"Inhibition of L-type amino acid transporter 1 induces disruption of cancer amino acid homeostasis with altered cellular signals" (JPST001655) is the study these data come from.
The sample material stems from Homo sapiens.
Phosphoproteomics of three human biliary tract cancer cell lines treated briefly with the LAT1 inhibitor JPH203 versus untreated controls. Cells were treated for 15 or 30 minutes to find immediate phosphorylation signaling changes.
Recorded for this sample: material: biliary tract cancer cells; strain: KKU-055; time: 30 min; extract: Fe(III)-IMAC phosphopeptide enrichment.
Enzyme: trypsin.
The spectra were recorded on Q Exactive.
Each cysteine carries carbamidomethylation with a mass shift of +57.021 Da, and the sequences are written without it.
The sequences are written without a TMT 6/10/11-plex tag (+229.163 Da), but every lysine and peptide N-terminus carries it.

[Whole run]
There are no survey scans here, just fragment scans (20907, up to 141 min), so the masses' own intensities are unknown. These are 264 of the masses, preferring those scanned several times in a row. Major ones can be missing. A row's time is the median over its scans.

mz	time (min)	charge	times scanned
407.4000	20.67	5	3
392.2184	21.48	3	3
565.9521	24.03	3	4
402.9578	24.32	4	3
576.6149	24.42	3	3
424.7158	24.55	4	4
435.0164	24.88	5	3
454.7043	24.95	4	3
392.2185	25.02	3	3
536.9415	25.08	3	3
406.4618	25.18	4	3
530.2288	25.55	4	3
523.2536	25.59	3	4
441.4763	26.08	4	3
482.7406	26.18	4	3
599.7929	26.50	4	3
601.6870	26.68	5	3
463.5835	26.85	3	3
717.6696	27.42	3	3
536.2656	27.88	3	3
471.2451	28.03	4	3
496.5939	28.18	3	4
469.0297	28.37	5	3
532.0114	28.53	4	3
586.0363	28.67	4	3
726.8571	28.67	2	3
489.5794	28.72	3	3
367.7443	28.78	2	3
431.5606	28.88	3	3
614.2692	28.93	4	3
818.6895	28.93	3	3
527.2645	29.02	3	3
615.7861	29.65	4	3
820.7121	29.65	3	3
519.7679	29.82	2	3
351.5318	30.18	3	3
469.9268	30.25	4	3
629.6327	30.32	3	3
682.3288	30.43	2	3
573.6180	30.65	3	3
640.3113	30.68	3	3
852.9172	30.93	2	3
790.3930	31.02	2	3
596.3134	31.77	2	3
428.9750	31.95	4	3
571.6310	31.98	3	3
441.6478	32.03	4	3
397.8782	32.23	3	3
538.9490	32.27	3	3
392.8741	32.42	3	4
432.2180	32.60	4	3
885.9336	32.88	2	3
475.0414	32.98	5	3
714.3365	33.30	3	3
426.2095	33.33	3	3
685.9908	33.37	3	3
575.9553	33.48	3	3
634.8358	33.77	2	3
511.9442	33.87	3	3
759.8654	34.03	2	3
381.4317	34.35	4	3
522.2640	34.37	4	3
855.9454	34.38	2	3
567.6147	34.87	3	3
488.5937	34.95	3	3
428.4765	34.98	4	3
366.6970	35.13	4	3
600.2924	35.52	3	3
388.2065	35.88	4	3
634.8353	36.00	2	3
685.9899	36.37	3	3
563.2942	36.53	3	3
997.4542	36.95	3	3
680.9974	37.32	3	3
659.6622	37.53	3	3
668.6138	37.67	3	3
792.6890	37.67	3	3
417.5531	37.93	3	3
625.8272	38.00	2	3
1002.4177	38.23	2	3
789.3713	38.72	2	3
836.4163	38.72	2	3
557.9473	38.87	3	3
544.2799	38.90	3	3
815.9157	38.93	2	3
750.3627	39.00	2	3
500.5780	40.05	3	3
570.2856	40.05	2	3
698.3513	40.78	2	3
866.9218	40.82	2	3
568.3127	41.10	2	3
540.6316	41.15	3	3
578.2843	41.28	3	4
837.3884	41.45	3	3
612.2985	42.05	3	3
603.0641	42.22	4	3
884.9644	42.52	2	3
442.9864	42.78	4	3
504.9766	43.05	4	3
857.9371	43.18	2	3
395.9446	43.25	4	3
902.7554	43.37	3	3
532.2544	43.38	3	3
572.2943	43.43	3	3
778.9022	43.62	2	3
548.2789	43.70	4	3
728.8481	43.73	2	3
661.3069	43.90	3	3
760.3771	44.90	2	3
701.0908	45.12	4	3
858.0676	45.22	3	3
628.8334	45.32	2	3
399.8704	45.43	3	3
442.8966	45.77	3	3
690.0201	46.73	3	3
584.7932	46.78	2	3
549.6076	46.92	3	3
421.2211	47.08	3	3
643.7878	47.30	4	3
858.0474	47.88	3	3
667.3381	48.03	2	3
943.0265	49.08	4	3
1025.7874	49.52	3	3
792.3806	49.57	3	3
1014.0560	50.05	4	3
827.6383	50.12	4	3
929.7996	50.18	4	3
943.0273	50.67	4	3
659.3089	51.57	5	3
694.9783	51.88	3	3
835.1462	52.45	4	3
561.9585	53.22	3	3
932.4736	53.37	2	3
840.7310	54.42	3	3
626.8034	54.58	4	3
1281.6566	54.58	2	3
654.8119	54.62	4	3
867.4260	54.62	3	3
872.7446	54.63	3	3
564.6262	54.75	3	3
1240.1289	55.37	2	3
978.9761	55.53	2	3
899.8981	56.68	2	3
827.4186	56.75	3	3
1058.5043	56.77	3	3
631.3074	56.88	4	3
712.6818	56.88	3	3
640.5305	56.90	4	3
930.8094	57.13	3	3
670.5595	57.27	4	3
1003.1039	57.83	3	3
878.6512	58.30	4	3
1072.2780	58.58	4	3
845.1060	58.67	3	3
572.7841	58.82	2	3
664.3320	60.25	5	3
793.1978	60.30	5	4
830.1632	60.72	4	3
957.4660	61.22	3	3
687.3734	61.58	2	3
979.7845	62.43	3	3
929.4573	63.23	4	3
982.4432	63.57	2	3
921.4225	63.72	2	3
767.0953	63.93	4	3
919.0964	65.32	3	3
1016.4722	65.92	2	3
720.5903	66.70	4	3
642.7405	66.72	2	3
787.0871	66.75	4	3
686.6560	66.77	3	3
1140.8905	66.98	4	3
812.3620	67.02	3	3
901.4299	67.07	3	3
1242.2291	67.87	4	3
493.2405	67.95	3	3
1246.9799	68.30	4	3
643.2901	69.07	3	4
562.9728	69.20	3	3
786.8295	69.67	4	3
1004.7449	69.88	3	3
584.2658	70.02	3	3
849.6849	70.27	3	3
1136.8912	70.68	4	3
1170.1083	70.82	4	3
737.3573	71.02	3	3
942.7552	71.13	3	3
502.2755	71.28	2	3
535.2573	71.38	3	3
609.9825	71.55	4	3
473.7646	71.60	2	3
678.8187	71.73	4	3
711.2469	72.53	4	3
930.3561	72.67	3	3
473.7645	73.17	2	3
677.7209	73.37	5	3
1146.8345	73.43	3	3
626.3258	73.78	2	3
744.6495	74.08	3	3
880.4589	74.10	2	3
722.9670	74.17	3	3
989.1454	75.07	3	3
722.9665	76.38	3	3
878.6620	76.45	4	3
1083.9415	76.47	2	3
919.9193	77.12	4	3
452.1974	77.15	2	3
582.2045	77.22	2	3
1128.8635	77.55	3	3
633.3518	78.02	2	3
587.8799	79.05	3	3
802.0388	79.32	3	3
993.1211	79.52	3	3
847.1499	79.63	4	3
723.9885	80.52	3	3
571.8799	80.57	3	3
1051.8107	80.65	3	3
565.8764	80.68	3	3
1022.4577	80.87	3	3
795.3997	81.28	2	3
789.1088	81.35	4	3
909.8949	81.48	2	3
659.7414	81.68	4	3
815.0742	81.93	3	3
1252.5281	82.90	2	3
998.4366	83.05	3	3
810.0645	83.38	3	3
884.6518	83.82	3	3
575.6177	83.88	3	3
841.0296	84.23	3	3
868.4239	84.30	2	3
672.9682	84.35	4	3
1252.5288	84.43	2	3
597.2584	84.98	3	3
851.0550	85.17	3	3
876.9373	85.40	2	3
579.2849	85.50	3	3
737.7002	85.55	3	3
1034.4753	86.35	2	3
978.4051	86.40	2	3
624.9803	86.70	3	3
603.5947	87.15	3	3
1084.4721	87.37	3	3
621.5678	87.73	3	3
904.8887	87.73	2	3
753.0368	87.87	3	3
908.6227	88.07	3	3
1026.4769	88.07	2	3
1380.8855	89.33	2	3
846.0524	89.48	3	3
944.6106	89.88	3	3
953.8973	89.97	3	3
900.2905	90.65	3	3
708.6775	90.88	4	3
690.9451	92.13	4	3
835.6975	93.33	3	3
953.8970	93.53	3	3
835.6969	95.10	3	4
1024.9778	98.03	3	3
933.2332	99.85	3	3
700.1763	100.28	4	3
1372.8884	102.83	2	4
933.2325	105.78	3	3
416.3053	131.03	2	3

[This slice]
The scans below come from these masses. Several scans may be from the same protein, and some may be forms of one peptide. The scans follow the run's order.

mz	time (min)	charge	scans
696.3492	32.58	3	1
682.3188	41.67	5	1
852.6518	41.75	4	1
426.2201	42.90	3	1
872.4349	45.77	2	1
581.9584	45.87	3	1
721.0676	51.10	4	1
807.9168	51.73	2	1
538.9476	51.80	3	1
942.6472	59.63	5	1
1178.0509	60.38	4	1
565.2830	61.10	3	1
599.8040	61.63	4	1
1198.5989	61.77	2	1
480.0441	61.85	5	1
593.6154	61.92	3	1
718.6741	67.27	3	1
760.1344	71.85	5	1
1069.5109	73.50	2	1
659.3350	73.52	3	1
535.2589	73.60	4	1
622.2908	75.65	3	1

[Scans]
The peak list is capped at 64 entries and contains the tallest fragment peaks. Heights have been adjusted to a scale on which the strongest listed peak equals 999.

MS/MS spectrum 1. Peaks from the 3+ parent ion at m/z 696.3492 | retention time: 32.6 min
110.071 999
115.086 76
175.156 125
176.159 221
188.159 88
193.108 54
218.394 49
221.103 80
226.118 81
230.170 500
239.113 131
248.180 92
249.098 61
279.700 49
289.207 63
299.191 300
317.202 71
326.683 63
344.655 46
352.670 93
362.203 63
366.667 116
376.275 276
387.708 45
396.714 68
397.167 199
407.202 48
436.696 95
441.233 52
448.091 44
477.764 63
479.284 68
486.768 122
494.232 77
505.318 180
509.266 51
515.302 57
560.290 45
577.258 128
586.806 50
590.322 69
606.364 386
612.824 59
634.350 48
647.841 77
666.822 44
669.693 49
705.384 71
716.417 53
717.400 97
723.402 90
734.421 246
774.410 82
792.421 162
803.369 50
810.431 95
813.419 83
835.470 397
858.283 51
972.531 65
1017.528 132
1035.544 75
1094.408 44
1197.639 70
Interpreted peaks:
376.28  y1 +K
505.32  y2 +E
606.36  y3 +T
734.42  y4 +Q
835.47  y5 +T
972.53  y6 +H
486.77  y6++
1197.64  y8 +PQ
317.20  b1 +S
515.30  b3 +PT
326.68  b4++ +H
723.40  b5 +A
362.20  b5++
494.23  b7++ +S(+79.97)P
716.42  y4-H2O
717.40  y4-NH3
477.76  y6-H2O++
590.32  y8-H2O++
634.35  b4-H2O
705.38  b5-H2O
792.42  b6-H3PO4
396.71  b6-H3PO4++
436.70  b6-H2O++
1017.53  b8-H3PO4
509.27  b8-H3PO4++
289.21  a1
221.10  int TH-H2O
226.12  int PQ
239.11  int TH
407.20  int PTHA
110.07  imm. H
230.17  tag ion
Matches: {"SPTHAS(+79.97)PQHTQTEK": "65%", "S(+79.97)PTHASPQHTQTEK": "35%"}
The doubt is over which residue is modified.

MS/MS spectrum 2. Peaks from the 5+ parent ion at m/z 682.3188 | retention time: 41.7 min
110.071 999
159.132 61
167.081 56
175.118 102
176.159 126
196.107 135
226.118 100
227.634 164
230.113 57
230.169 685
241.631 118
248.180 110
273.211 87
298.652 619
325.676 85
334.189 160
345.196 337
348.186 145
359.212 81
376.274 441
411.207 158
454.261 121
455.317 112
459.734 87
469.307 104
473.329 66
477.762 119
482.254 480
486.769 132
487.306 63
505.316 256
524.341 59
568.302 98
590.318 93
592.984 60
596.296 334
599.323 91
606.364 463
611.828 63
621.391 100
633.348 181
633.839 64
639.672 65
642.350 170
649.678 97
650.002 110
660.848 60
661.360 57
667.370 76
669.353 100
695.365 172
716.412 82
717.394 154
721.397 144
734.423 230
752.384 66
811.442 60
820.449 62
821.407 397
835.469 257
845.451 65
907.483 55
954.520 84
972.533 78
Interpreted peaks:
376.27  y1 +K
505.32  y2 +E
606.36  y3 +T
734.42  y4 +Q
835.47  y5 +T
972.53  y6 +H
486.77  y6++
599.32  y8++ +PQ
345.20  b1 +D
482.25  b2 +H
241.63  b2++
596.30  b3 +N
298.65  b3++
695.37  b4 +V
348.19  b4++
752.38  b5 +G
487.31  y2-H2O
716.41  y4-H2O
717.39  y4-NH3
954.52  y6-H2O
477.76  y6-H2O++
590.32  y8-H2O++
633.84  y9-H3PO4++
669.35  y10-H3PO4++
821.41  b6-H3PO4
411.21  b6-H3PO4++
459.73  b7-H3PO4++
454.26  a2
568.30  a3
667.37  a4
226.12  int PQ
230.11  int TQ
455.32  int PK
110.07  imm. H
230.17  tag ion
Matches: {"DHNVGS(+79.97)PPKS(+79.97)PTHAS(+79.97)PQHTQTEK": "75%", "DHNVGS(+79.97)PPKSPT(+79.97)HAS(+79.97)PQHTQTEK": "25%"}
The doubt is over which residue is modified.

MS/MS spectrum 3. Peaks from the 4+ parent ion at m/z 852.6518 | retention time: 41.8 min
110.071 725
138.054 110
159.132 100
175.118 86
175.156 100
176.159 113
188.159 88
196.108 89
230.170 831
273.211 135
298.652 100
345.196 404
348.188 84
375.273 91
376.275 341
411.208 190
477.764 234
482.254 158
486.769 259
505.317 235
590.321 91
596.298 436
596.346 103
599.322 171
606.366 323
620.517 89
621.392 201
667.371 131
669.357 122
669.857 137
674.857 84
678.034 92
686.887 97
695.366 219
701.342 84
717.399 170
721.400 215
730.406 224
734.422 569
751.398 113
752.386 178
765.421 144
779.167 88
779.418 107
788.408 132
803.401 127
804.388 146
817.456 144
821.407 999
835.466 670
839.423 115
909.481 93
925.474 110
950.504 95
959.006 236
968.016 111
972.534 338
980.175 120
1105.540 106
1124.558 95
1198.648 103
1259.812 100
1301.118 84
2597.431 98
Interpreted peaks:
376.28  y1 +K
505.32  y2 +E
606.37  y3 +T
734.42  y4 +Q
835.47  y5 +T
972.53  y6 +H
486.77  y6++
599.32  y8++ +PQ
345.20  b1 +D
482.25  b2 +H
596.30  b3 +N
298.65  b3++
695.37  b4 +V
348.19  b4++
752.39  b5 +G
717.40  y4-NH3
817.46  y5-H2O
477.76  y6-H2O++
590.32  y8-H2O++
669.36  y10-H3PO4++
821.41  b6-H3PO4
411.21  b6-H3PO4++
686.89  b9-H3PO4++
730.41  b10-H3PO4++
667.37  a4
110.07  imm. H
230.17  tag ion
669.86  y10-H3PO4++ isotope
Matches: {"DHNVGS(+79.97)PPKSPT(+79.97)HAS(+79.97)PQHTQTEK": "55%", "DHNVGS(+79.97)PPKS(+79.97)PTHAS(+79.97)PQHTQTEK": "35%", "DHNVGSPPKS(+79.97)PT(+79.97)HAS(+79.97)PQHTQTEK": "5%"}
The doubt is over which residue is modified.

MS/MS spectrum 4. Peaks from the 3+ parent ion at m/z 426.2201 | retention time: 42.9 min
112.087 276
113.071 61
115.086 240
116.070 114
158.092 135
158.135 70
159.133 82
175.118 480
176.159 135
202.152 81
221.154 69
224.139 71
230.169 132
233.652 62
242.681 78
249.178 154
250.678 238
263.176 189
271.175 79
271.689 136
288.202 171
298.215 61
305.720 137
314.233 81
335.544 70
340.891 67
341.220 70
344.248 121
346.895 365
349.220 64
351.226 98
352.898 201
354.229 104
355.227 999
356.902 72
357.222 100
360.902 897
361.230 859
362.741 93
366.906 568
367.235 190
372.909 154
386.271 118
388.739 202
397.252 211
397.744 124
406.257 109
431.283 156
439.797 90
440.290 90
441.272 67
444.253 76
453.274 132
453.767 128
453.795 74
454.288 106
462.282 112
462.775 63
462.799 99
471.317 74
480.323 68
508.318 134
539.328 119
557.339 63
Interpreted peaks:
175.12  y1 +R
288.20  y2 +L
386.27  b1 +R
271.69  b2++ +R
158.09  y1-NH3
271.18  y2-NH3
357.22  y3-H3PO4
263.18  b2-NH3++
362.74  b4-H3PO4++
112.09  imm. R-NH3
230.17  tag ion
Matches: {"RRLS(+79.97)S(+79.97)LR": "90%"}

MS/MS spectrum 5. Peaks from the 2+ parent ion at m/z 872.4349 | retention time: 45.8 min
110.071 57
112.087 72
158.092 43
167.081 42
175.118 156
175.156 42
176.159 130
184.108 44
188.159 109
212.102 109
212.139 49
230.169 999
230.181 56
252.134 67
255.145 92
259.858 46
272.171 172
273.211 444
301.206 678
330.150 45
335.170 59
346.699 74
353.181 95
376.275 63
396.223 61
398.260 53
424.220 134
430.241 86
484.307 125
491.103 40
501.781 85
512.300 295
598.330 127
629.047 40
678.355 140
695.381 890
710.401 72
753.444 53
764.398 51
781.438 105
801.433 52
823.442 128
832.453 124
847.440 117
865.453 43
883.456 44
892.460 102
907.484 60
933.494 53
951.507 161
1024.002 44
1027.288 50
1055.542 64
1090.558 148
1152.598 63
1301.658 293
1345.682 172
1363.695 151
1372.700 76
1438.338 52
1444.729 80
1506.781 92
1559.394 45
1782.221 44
Interpreted peaks:
175.12  y1 +R
272.17  y2 +P
430.24  y4 +SA
598.33  y6 +PA
695.38  y7 +P
301.21  b1 +A
398.26  b2 +P
512.30  b3 +N
710.40  b5 +PT
781.44  b6 +A
158.09  y1-NH3
255.15  y2-NH3
678.36  y7-NH3
764.40  y8-H3PO4
1345.68  y14-H3PO4
865.45  b7-NH3
951.51  b8-H3PO4
273.21  a1
484.31  a3
753.44  a6
823.44  parent-H3PO4++
184.11  int PN-CO
212.10  int PN
353.18  int PPAS
424.22  int PPASA
112.09  imm. R-NH3
230.17  tag ion
Matches: {"APNPTATS(+79.97)PPASAPR": "95%"}

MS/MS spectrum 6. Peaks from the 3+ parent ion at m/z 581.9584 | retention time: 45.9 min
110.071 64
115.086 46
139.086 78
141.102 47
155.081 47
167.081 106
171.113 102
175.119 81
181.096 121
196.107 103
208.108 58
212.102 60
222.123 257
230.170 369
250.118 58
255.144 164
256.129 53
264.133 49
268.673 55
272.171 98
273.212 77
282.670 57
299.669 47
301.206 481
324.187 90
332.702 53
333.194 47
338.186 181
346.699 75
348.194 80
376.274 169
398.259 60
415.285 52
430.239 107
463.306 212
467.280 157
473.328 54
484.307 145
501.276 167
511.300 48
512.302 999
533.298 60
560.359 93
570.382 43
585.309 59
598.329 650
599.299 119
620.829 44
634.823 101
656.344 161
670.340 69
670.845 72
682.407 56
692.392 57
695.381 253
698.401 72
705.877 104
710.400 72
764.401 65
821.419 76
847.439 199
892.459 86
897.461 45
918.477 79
Same neutral mass as scan 5, at another charge and at about the same time. The peaks in common include scan 5's b2, b3, b5, y1, y2, y4, y6 and y7.
Interpreted peaks:
175.12  y1 +R
272.17  y2 +P
430.24  y4 +SA
501.28  y5 +A
598.33  y6 +P
299.67  y6++
695.38  y7 +P
348.19  y7++
301.21  b1 +A
398.26  b2 +P
512.30  b3 +N
710.40  b5 +PT
255.14  y2-NH3
692.39  b5-H2O
273.21  a1
484.31  a3
682.41  a5
212.10  int PN
256.13  int PAS
230.17  tag ion
Matches: {"APNPTATS(+79.97)PPASAPR": "90%", "APNPTAT(+79.97)SPPASAPR": "5%"}
The doubt is over which residue is modified.

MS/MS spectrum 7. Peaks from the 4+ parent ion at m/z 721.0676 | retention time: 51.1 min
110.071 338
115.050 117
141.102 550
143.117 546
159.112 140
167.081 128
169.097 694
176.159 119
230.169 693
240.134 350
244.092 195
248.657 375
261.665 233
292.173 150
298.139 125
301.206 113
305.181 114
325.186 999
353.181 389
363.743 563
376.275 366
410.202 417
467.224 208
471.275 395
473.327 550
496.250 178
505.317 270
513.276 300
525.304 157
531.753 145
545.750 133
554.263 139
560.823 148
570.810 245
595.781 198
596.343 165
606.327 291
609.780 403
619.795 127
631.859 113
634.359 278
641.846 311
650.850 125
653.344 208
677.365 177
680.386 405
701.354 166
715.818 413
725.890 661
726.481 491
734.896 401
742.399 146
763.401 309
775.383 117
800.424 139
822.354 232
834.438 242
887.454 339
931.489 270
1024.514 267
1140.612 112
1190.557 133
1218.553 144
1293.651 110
Interpreted peaks:
513.28  y5
701.35  y7 +ST
800.42  y8 +V
887.45  y9 +S
1024.51  y10 +H
301.21  b1 +A
822.35  b22+++
496.25  y5-NH3
715.82  y14-H2O++
471.28  b3-H3PO4
110.07  imm. H
230.17  tag ion
Matches: {"ATS(+79.97)PSSSVSGDFDDGHHSVSTPGPSR isolated at M+1": "70%", "AT(+79.97)SPSSSVSGDFDDGHHSVSTPGPSR isolated at M+1": "15%"}
The doubt is over which residue is modified.

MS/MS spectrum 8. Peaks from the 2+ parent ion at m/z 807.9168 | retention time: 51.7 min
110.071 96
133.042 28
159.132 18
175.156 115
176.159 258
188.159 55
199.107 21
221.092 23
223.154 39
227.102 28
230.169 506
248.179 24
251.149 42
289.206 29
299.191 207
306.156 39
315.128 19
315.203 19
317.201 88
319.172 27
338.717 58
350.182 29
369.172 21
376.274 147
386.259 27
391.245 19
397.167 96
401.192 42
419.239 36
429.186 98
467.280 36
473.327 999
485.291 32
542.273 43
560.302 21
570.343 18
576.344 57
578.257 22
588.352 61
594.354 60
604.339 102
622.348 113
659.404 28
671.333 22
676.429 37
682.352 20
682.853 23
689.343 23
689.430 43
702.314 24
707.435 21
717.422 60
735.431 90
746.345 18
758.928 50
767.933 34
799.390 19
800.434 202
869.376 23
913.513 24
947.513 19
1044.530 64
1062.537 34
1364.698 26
Interpreted peaks:
376.27  y1 +K
473.33  y2 +P
588.35  y3 +D
800.43  y5 +PD
913.51  y6 +L
397.17  b1 +S(+79.97)
702.31  b4 +PAH
570.34  y3-H2O
467.28  b3-H3PO4
604.34  b4-H3PO4
717.42  b5-H3PO4
1044.53  b8-H3PO4
369.17  a1
758.93  parent-H3PO4++
223.15  int HL-CO
251.15  int HL
306.16  int PAH
419.24  int PAHL
110.07  imm. H
230.17  tag ion
Matches: {"S(+79.97)PAHLPDDPK": "99%"}

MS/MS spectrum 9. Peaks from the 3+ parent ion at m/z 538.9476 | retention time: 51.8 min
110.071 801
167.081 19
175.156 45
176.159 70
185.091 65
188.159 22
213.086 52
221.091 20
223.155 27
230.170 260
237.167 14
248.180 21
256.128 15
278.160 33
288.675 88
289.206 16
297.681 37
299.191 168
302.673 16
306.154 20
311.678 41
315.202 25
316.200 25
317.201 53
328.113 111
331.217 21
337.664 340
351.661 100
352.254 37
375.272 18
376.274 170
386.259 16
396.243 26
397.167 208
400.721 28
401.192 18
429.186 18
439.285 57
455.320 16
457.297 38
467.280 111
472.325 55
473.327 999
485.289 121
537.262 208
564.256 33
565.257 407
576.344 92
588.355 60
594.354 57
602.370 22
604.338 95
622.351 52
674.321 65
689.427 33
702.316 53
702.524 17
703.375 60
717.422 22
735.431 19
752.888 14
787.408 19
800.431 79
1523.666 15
Same neutral mass as scan 8, in a different charge state and at about the same time. The peaks in common include that scan's b1, b4, y1, y2, y3 and y5.
Interpreted peaks:
376.27  y1 +K
473.33  y2 +P
237.17  y2++
588.36  y3 +D
703.38  y4 +D
800.43  y5 +P
400.72  y5++
397.17  b1 +S(+79.97)
565.26  b3 +PA
702.32  b4 +H
351.66  b4++
455.32  y2-H2O
396.24  b2-H3PO4
467.28  b3-H3PO4
604.34  b4-H3PO4
302.67  b4-H3PO4++
717.42  b5-H3PO4
537.26  a3
674.32  a4
185.09  int PD-CO
213.09  int PD
306.15  int PAH
328.11  int PDD
110.07  imm. H
230.17  tag ion
Matches: {"S(+79.97)PAHLPDDPK": "99%"}

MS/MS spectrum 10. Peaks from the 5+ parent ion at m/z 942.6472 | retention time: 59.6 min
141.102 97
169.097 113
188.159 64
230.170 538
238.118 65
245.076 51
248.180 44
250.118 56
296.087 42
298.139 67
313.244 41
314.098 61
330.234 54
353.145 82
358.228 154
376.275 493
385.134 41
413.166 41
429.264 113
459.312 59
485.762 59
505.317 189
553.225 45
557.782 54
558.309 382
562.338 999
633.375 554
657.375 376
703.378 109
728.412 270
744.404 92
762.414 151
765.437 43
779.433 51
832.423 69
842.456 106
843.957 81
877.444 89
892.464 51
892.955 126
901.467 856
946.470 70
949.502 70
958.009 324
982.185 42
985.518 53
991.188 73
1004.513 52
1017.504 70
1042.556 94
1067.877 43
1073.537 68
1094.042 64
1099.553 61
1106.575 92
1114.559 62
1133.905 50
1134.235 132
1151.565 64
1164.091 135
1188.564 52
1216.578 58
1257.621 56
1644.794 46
Interpreted peaks:
376.28  y1 +K
505.32  y2 +E
562.34  y3 +G
633.38  y4 +A
762.41  y5 +E
877.44  y6 +D
358.23  b1 +Q
429.26  b2 +A
558.31  b3 +E
657.38  b4 +V
728.41  b5 +A
842.46  b6 +N
1099.55  b8 +QE
779.43  b10++ +TK
843.96  b11++ +E
901.47  b12++ +D
958.01  b13++ +L
1106.58  b16++ +PAE
744.40  y5-H2O
946.47  y7-H3PO4
1017.50  y8-H3PO4
1114.56  y9-H3PO4
557.78  y9-H3PO4++
892.46  b12-H2O++
892.96  b12-NH3++
949.50  b13-NH3++
330.23  a1
141.10  int PA-CO
169.10  int PA
245.08  int ED
298.14  int PAE
459.31  int TK
703.38  int TKED
230.17  tag ion
Matches: {"QAEVANQETKEDLPAENGETKTEES(+79.97)PAS(+79.97)DEAGEK isolated at M+1": "85%", "QAEVANQETKEDLPAENGETKT(+79.97)EESPAS(+79.97)DEAGEK isolated at M+1": "10%", "QAEVANQETKEDLPAENGET(+79.97)KTEESPAS(+79.97)DEAGEK isolated at M+1": "5%"}
The doubt is over which residue is modified.

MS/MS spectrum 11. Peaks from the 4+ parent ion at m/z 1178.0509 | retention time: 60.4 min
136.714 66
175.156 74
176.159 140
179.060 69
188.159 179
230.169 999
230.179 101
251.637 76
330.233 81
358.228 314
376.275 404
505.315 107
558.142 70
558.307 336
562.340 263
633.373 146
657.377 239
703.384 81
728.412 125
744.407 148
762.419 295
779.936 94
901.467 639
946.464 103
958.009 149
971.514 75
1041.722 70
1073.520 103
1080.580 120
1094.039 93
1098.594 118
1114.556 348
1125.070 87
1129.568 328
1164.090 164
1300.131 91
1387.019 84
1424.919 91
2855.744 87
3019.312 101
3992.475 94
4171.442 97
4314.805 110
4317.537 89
Interpreted peaks:
376.28  y1 +K
505.32  y2 +E
562.34  y3 +G
633.37  y4 +A
762.42  y5 +E
358.23  b1 +Q
558.31  b3 +AE
657.38  b4 +V
728.41  b5 +A
901.47  b12++
958.01  b13++ +L
744.41  y5-H2O
946.46  y7-H3PO4
1114.56  y9-H3PO4
330.23  a1
703.38  int TKED
230.17  tag ion
Matches: {"QAEVANQETKEDLPAENGETKTEES(+79.97)PAS(+79.97)DEAGEK isolated at M+1": "65%", "QAEVANQETKEDLPAENGETKT(+79.97)EESPAS(+79.97)DEAGEK isolated at M+1": "10%", "QAEVANQETKEDLPAENGET(+79.97)KTEESPAS(+79.97)DEAGEK isolated at M+1": "10%"}
The doubt is over which residue is modified.

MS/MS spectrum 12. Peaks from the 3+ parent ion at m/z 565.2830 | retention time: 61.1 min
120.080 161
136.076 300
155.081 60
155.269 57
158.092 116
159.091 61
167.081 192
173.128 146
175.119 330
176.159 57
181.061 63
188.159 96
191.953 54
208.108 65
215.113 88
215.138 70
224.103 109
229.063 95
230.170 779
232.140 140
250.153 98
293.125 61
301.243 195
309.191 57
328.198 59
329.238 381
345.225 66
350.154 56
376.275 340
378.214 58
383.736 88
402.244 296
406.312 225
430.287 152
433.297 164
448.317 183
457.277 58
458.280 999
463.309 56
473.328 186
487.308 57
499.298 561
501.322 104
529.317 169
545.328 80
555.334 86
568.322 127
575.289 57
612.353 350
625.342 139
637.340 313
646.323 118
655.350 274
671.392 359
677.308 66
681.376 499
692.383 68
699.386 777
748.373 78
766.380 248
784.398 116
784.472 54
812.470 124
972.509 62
Interpreted peaks:
175.12  y1 +R
232.14  y2 +G
345.23  y3 +L
402.24  y4 +G
499.30  y5 +P
250.15  y5++
329.24  b1 +V
458.28  b2 +E
555.33  b3 +P
612.35  b4 +G
699.39  b5 +S
812.47  b6 +L
158.09  y1-NH3
215.11  y2-NH3
328.20  y3-NH3
568.32  y6-H3PO4
655.35  y7-H3PO4
784.40  y8-H3PO4
681.38  b5-H2O
301.24  a1
430.29  a2
671.39  a5
784.47  a6
155.08  int PG
230.17  tag ion
Matches: {"VEPGSLESS(+79.97)PGLGR": "95%", "VEPGSLES(+79.97)SPGLGR": "5%"}
The doubt is over which residue is modified.

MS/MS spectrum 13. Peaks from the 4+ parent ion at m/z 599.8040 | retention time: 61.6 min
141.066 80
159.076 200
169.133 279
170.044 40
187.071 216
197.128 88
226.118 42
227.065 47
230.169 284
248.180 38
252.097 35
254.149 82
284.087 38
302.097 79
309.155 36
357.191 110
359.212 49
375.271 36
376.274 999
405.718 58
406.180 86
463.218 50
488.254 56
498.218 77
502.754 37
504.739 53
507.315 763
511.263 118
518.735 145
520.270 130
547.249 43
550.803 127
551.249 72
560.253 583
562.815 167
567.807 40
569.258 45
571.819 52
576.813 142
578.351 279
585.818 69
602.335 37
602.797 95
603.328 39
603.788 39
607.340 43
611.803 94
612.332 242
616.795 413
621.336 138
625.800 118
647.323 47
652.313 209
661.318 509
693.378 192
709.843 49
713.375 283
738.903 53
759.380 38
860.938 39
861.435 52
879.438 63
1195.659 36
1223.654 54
Interpreted peaks:
376.27  y1 +K
507.32  y2 +M
578.35  y3 +A
693.38  y4 +D
879.44  y6 +GE
359.21  b1 +E
488.25  b2 +E
406.18  b4++ +RS(+79.97)
518.74  b6++ +PQ
569.26  b7++ +T
625.80  b8++ +L
661.32  b9++ +A
709.84  b10++ +P
759.38  b11++ +V
861.44  y6-H2O
621.34  y10-H2O++
713.38  b4-H3PO4
357.19  b4-H3PO4++
405.72  b5-H3PO4++
520.27  b7-H3PO4++
560.25  b7-H2O++
576.81  b8-H3PO4++
616.80  b8-H2O++
1223.65  b9-H3PO4
612.33  b9-H3PO4++
652.31  b9-H2O++
738.90  b12-H3PO4++
860.94  b14-H3PO4++
159.08  int GE-CO
169.13  int PV-CO
187.07  int GE
197.13  int PV
226.12  int PQ
254.15  int PVG
284.09  int GED-H2O
302.10  int GED
498.22  int PVGED
230.17  tag ion
Matches: {"EERS(+79.97)PQTLAPVGEDAMK": "99%"}

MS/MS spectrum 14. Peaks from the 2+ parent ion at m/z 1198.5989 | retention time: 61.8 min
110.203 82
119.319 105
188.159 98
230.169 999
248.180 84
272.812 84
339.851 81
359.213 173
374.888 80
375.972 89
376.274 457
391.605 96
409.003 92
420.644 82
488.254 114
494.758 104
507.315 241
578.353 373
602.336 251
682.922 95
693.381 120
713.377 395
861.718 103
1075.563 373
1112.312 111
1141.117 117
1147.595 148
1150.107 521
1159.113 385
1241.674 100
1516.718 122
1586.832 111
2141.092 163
Same neutral mass as scan 13, in a different charge state and at about the same time. Shared peaks include that scan's b1, b2, y1, y2, y3 and y4.
Interpreted peaks:
376.27  y1 +K
507.32  y2 +M
578.35  y3 +A
693.38  y4 +D
1075.56  y8
359.21  b1 +E
488.25  b2 +E
1241.67  y10-H2O
713.38  b4-H3PO4
230.17  tag ion
Matches: {"EERS(+79.97)PQTLAPVGEDAMK": "85%", "EERSPQT(+79.97)LAPVGEDAMK": "10%"}
The doubt is over which residue is modified.

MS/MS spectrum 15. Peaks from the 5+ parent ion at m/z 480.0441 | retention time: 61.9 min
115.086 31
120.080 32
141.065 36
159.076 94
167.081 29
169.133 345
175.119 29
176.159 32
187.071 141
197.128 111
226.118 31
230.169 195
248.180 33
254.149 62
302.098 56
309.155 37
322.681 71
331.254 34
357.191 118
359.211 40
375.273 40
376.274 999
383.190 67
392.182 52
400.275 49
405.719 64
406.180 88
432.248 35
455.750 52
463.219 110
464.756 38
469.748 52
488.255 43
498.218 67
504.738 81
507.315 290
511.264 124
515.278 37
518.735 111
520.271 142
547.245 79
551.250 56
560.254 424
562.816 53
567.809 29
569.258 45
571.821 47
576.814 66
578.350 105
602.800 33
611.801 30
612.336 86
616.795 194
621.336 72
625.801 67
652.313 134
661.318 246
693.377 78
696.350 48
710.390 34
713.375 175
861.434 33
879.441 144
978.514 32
The same neutral mass as scan 14, in a different charge state and at about the same time. Shared peaks include scan 14's b1, b2, y1, y2, y3 and y4.
Interpreted peaks:
376.27  y1 +K
507.32  y2 +M
578.35  y3 +A
693.38  y4 +D
879.44  y6 +GE
978.51  y7 +V
359.21  b1 +E
488.26  b2 +E
322.68  b3++ +R
406.18  b4++ +S(+79.97)
518.74  b6++ +PQ
569.26  b7++ +T
625.80  b8++ +L
661.32  b9++ +A
861.43  y6-H2O
621.34  y10-H2O++
713.38  b4-H3PO4
357.19  b4-H3PO4++
405.72  b5-H3PO4++
469.75  b6-H3PO4++
520.27  b7-H3PO4++
560.25  b7-H2O++
576.81  b8-H3PO4++
616.80  b8-H2O++
612.34  b9-H3PO4++
652.31  b9-H2O++
710.39  b11-H3PO4++
159.08  int GE-CO
169.13  int PV-CO
187.07  int GE
197.13  int PV
226.12  int PQ
254.15  int PVG
302.10  int GED
383.19  int PVGE
498.22  int PVGED
230.17  tag ion
Matches: {"EERS(+79.97)PQTLAPVGEDAMK": "99%"}

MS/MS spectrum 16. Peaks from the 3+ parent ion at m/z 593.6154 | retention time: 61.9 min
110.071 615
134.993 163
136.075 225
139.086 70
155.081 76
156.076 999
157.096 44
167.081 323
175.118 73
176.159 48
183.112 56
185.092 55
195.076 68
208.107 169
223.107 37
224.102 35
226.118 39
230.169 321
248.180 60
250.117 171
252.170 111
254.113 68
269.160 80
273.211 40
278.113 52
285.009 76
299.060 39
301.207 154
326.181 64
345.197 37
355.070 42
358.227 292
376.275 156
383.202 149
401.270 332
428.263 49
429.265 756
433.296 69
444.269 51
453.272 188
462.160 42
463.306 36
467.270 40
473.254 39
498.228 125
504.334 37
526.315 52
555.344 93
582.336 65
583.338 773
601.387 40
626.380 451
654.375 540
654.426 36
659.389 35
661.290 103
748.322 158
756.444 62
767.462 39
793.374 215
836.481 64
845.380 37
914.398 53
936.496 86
Interpreted peaks:
156.08  y1 +H
269.16  y2 +L
326.18  y3 +G
383.20  y4 +G
498.23  y5 +D
661.29  y6 +Y
748.32  y7 +S
845.38  y8 +P
301.21  b1 +A
358.23  b2 +G
429.27  b3 +A
526.32  b4 +P
583.34  b5 +G
654.38  b6 +A
767.46  b7 +L
914.40  y9-H3PO4
836.48  b8-H3PO4
273.21  a1
401.27  a3
555.34  a5
626.38  a6
155.08  int PG
157.10  int PS-CO
167.08  int PS-H2O
185.09  int PS
226.12  int GAP
110.07  imm. H
136.08  imm. Y
230.17  tag ion
Matches: {"AGAPGALS(+79.97)PSYDGGLH": "99%"}

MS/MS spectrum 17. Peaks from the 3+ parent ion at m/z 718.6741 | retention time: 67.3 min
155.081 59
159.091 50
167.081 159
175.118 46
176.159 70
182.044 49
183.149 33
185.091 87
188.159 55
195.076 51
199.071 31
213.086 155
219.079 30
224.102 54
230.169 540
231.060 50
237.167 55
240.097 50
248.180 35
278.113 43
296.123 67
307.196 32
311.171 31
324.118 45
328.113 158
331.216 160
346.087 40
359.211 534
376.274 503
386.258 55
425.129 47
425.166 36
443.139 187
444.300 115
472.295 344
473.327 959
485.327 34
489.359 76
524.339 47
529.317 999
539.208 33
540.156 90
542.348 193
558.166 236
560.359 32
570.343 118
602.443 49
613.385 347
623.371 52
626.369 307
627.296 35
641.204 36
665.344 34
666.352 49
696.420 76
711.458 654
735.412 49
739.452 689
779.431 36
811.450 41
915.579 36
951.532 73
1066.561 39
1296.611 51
Interpreted peaks:
376.27  y1 +K
473.33  y2 +P
237.17  y2++
359.21  b1 +E
472.30  b2 +L
529.32  b3 +G
626.37  b4 +P
739.45  b5 +L
951.53  b7 +PD
1066.56  b8 +D
1296.61  b10 +DD
542.35  y3-H3PO4
613.39  y4-H3PO4
307.20  y4-H3PO4++
331.22  a1
444.30  a2
711.46  a5
155.08  int GP
185.09  int PD-CO
213.09  int PD
219.08  int M(+15.99)A
231.06  int DD
328.11  int PDD
346.09  int DDD
443.14  int PDDD
558.17  int PDDDD
230.17  tag ion
Matches: {"ELGPLPDDDDM(+15.99)AS(+79.97)PK": "99%"}

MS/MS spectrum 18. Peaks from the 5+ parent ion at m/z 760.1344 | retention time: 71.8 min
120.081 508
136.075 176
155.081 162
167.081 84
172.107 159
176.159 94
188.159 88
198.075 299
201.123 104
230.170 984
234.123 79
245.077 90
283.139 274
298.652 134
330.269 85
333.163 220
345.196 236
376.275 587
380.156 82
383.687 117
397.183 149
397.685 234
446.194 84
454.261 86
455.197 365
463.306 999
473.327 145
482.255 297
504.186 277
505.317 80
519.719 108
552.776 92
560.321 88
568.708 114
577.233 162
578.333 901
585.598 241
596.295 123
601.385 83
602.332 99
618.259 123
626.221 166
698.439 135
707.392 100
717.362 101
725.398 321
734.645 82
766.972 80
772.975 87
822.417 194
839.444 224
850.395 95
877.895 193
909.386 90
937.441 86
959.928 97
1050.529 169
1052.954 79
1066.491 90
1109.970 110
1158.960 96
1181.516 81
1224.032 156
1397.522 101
Interpreted peaks:
376.28  y1 +K
463.31  y2 +S
578.33  y3 +D
725.40  y4 +F
839.44  y5 +N
345.20  b1 +D
482.26  b2 +H
596.30  b3 +N
298.65  b3++
504.19  b6++ +S(+79.97)ED
568.71  b7++ +E
626.22  b8++ +D
618.26  b11+++ +EDK
1158.96  b15++
772.98  b15+++
560.32  y3-H2O
707.39  y4-H2O
822.42  y5-NH3
552.78  y8-NH3++
333.16  b4-H3PO4++
397.69  b5-H3PO4++
909.39  b6-H3PO4
455.20  b6-H3PO4++
519.72  b7-H3PO4++
577.23  b8-H3PO4++
1397.52  b10-H3PO4
877.90  b11-H3PO4++
1109.97  b15-H3PO4++
1224.03  b17-H3PO4++
454.26  a2
155.08  int PG
245.08  int ED
283.14  int PGQ
397.18  int PGQN
602.33  int EDK
717.36  int DEDK
120.08  imm. F
136.08  imm. Y
230.17  tag ion
Matches: {"DHNS(+79.97)EDEDEDKYADDIDMPGQNFDSK": "99%"}

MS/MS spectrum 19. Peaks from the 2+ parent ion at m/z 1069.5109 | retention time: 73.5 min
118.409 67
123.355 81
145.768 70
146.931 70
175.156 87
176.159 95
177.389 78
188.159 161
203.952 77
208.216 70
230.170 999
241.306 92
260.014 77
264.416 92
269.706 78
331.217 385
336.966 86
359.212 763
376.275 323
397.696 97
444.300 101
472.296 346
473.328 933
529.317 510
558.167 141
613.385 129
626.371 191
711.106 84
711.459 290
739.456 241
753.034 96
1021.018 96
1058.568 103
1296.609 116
Compared with scan 17, this peptide measures about 15.99 Da lighter. Shared peaks include that scan's b1, b2, b3, b4, b5, b10, y1 and y2.
Interpreted peaks:
376.28  y1 +K
473.33  y2 +P
359.21  b1 +E
472.30  b2 +L
529.32  b3 +G
626.37  b4 +P
739.46  b5 +L
1296.61  b10
613.39  y4-H3PO4
331.22  a1
444.30  a2
711.46  a5
558.17  int PDDDD
230.17  tag ion
Matches: {"ELGPLPDDDDMAS(+79.97)PK": "99%"}

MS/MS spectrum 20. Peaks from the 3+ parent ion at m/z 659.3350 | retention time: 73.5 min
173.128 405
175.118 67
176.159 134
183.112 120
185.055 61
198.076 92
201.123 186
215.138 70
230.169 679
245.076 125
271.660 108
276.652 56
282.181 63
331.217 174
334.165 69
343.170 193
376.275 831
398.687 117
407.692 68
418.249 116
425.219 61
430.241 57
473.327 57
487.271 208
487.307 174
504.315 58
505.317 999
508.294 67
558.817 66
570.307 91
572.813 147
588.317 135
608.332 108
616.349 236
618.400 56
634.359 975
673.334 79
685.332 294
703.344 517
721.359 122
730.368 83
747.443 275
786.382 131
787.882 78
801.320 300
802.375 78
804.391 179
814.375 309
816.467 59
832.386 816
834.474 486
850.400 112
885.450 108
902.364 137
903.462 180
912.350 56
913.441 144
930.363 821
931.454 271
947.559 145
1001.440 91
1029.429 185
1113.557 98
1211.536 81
Interpreted peaks:
376.28  y1 +K
505.32  y2 +E
634.36  y3 +E
747.44  y4 +L
834.47  y5 +S
947.56  y6 +L
331.22  b1 +T
418.25  b2 +S
801.32  b5 +S(+79.97)TD
930.36  b6 +E
1029.43  b7 +V
487.31  y2-H2O
616.35  y3-H2O
816.47  y5-H2O
487.27  b3-H3PO4
588.32  b4-H3PO4
703.34  b5-H3PO4
832.39  b6-H3PO4
912.35  b6-H2O
931.45  b7-H3PO4
1211.54  b9-H2O
902.36  a6
1001.44  a7
173.13  int LS-CO
183.11  int LS-H2O
201.12  int LS
245.08  int DE
230.17  tag ion
Matches: {"TSS(+79.97)TDEVLSLEEK": "80%", "TSST(+79.97)DEVLSLEEK": "15%"}
The doubt is over which residue is modified.

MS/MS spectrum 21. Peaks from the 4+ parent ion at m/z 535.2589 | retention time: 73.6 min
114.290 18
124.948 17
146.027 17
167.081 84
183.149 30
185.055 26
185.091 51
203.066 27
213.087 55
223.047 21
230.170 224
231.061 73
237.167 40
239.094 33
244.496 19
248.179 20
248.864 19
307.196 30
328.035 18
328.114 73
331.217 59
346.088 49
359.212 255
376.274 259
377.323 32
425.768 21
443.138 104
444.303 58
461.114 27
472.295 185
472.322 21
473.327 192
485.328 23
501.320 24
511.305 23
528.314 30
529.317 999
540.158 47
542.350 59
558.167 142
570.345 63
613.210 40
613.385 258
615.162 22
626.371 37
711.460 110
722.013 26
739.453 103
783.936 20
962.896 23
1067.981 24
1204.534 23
The same neutral mass as scan 19, in a different charge state and at about the same time. The peaks in common include scan 19's b1, b2, b3, b4, b5, y1 and y2.
Interpreted peaks:
376.27  y1 +K
473.33  y2 +P
237.17  y2++
359.21  b1 +E
472.30  b2 +L
529.32  b3 +G
626.37  b4 +P
739.45  b5 +L
542.35  y3-H3PO4
613.39  y4-H3PO4
307.20  y4-H3PO4++
1204.53  y9-H3PO4
511.31  b3-H2O
331.22  a1
444.30  a2
501.32  a3
711.46  a5
185.09  int PD-CO
203.07  int DD-CO
213.09  int PD
231.06  int DD
328.11  int PDD
346.09  int DDD
443.14  int PDDD
461.11  int DDDD
558.17  int PDDDD
230.17  tag ion
Matches: {"ELGPLPDDDDMAS(+79.97)PK": "99%"}

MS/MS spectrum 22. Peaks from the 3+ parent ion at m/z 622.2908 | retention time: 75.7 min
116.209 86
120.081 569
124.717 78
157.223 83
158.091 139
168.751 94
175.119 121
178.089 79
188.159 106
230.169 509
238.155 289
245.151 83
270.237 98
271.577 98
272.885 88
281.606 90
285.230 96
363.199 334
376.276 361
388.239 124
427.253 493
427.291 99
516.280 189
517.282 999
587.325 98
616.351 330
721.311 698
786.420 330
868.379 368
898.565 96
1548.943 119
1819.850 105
Interpreted peaks:
175.12  y1 +R
363.20  y3 +TS
721.31  y7
868.38  y8 +F
517.28  b3 +TAD
616.35  b4 +V
158.09  y1-NH3
786.42  b6-H3PO4
120.08  imm. F
230.17  tag ion
Matches: {"TADVT(+79.97)SLFGGEDTSR": "60%", "TADVTS(+79.97)LFGGEDTSR": "40%"}
The doubt is over which residue is modified.

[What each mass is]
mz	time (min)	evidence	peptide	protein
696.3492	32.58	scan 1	SPTHAS(+79.97)PQHTQTEK (site uncertain)	BLTP3B
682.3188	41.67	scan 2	DHNVGS(+79.97)PPKS(+79.97)PTHAS(+79.97)PQHTQTEK (site uncertain)	BLTP3B
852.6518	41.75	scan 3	DHNVGS(+79.97)PPKSPT(+79.97)HAS(+79.97)PQHTQTEK (site uncertain)	BLTP3B
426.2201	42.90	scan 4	RRLS(+79.97)S(+79.97)LR	RPS6
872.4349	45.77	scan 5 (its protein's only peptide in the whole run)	APNPTATS(+79.97)PPASAPR	CCDC71 (rests on one peptide)
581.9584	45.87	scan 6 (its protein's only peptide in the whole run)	APNPTATS(+79.97)PPASAPR (site uncertain)	CCDC71 (rests on one peptide)
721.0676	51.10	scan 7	ATS(+79.97)PSSSVSGDFDDGHHSVSTPGPSR isolated at M+1 (site uncertain)	PBRM1
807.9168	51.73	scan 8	S(+79.97)PAHLPDDPK	LARP4B
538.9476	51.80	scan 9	S(+79.97)PAHLPDDPK	LARP4B
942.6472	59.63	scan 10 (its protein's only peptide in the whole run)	QAEVANQETKEDLPAENGETKTEES(+79.97)PAS(+79.97)DEAGEK isolated at M+1 (site uncertain)	HMGN1 (rests on one peptide)
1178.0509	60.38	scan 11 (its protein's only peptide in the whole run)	QAEVANQETKEDLPAENGETKTEES(+79.97)PAS(+79.97)DEAGEK isolated at M+1 (site uncertain)	HMGN1 (rests on one peptide)
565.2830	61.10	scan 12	VEPGSLESS(+79.97)PGLGR (site uncertain)	LARP4B
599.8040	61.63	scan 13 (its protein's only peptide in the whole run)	EERS(+79.97)PQTLAPVGEDAMK	SYMPK (rests on one peptide)
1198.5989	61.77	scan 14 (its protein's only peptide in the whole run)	EERS(+79.97)PQTLAPVGEDAMK (site uncertain)	SYMPK (rests on one peptide)
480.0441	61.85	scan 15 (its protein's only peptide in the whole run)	EERS(+79.97)PQTLAPVGEDAMK	SYMPK (rests on one peptide)
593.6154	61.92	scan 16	AGAPGALS(+79.97)PSYDGGLH	TCF3 (or a close relative)
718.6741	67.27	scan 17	ELGPLPDDDDM(+15.99)AS(+79.97)PK	PBRM1
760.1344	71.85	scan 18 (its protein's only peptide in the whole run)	DHNS(+79.97)EDEDEDKYADDIDMPGQNFDSK	SLU7 (rests on one peptide)
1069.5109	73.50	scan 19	ELGPLPDDDDMAS(+79.97)PK	PBRM1
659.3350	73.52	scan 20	TSS(+79.97)TDEVLSLEEK (site uncertain)	TCF3
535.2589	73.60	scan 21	ELGPLPDDDDMAS(+79.97)PK	PBRM1
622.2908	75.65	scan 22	TADVT(+79.97)SLFGGEDTSR (site uncertain)	PIK3C2A

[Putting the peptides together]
- Scans 1, 2 and 3: 2 peptides of Bridge-like lipid transfer protein family member 3B (BLTP3B, A0JNW5). These scans cover residues 409-431 of its 1464 residues.
- Scans 7, 17, 19 and 21: 2 peptides of Protein polybromo-1 (PBRM1, Q86U86). These scans cover residues 8-33 and 624-638 of its 1689 residues.
- Scans 8, 9 and 12: 2 peptides of La-related protein 4B (LARP4B, Q92615). These scans cover residues 480-493 and 601-610 of its 738 residues.
- Scans 16 and 20: 2 peptides of Isoform E47 of Transcription factor E2-alpha (TCF3, P15923-2). These scans cover residues 372-387 and 528-540 of its 651 residues. 1 of the peptides could also come from a close relative.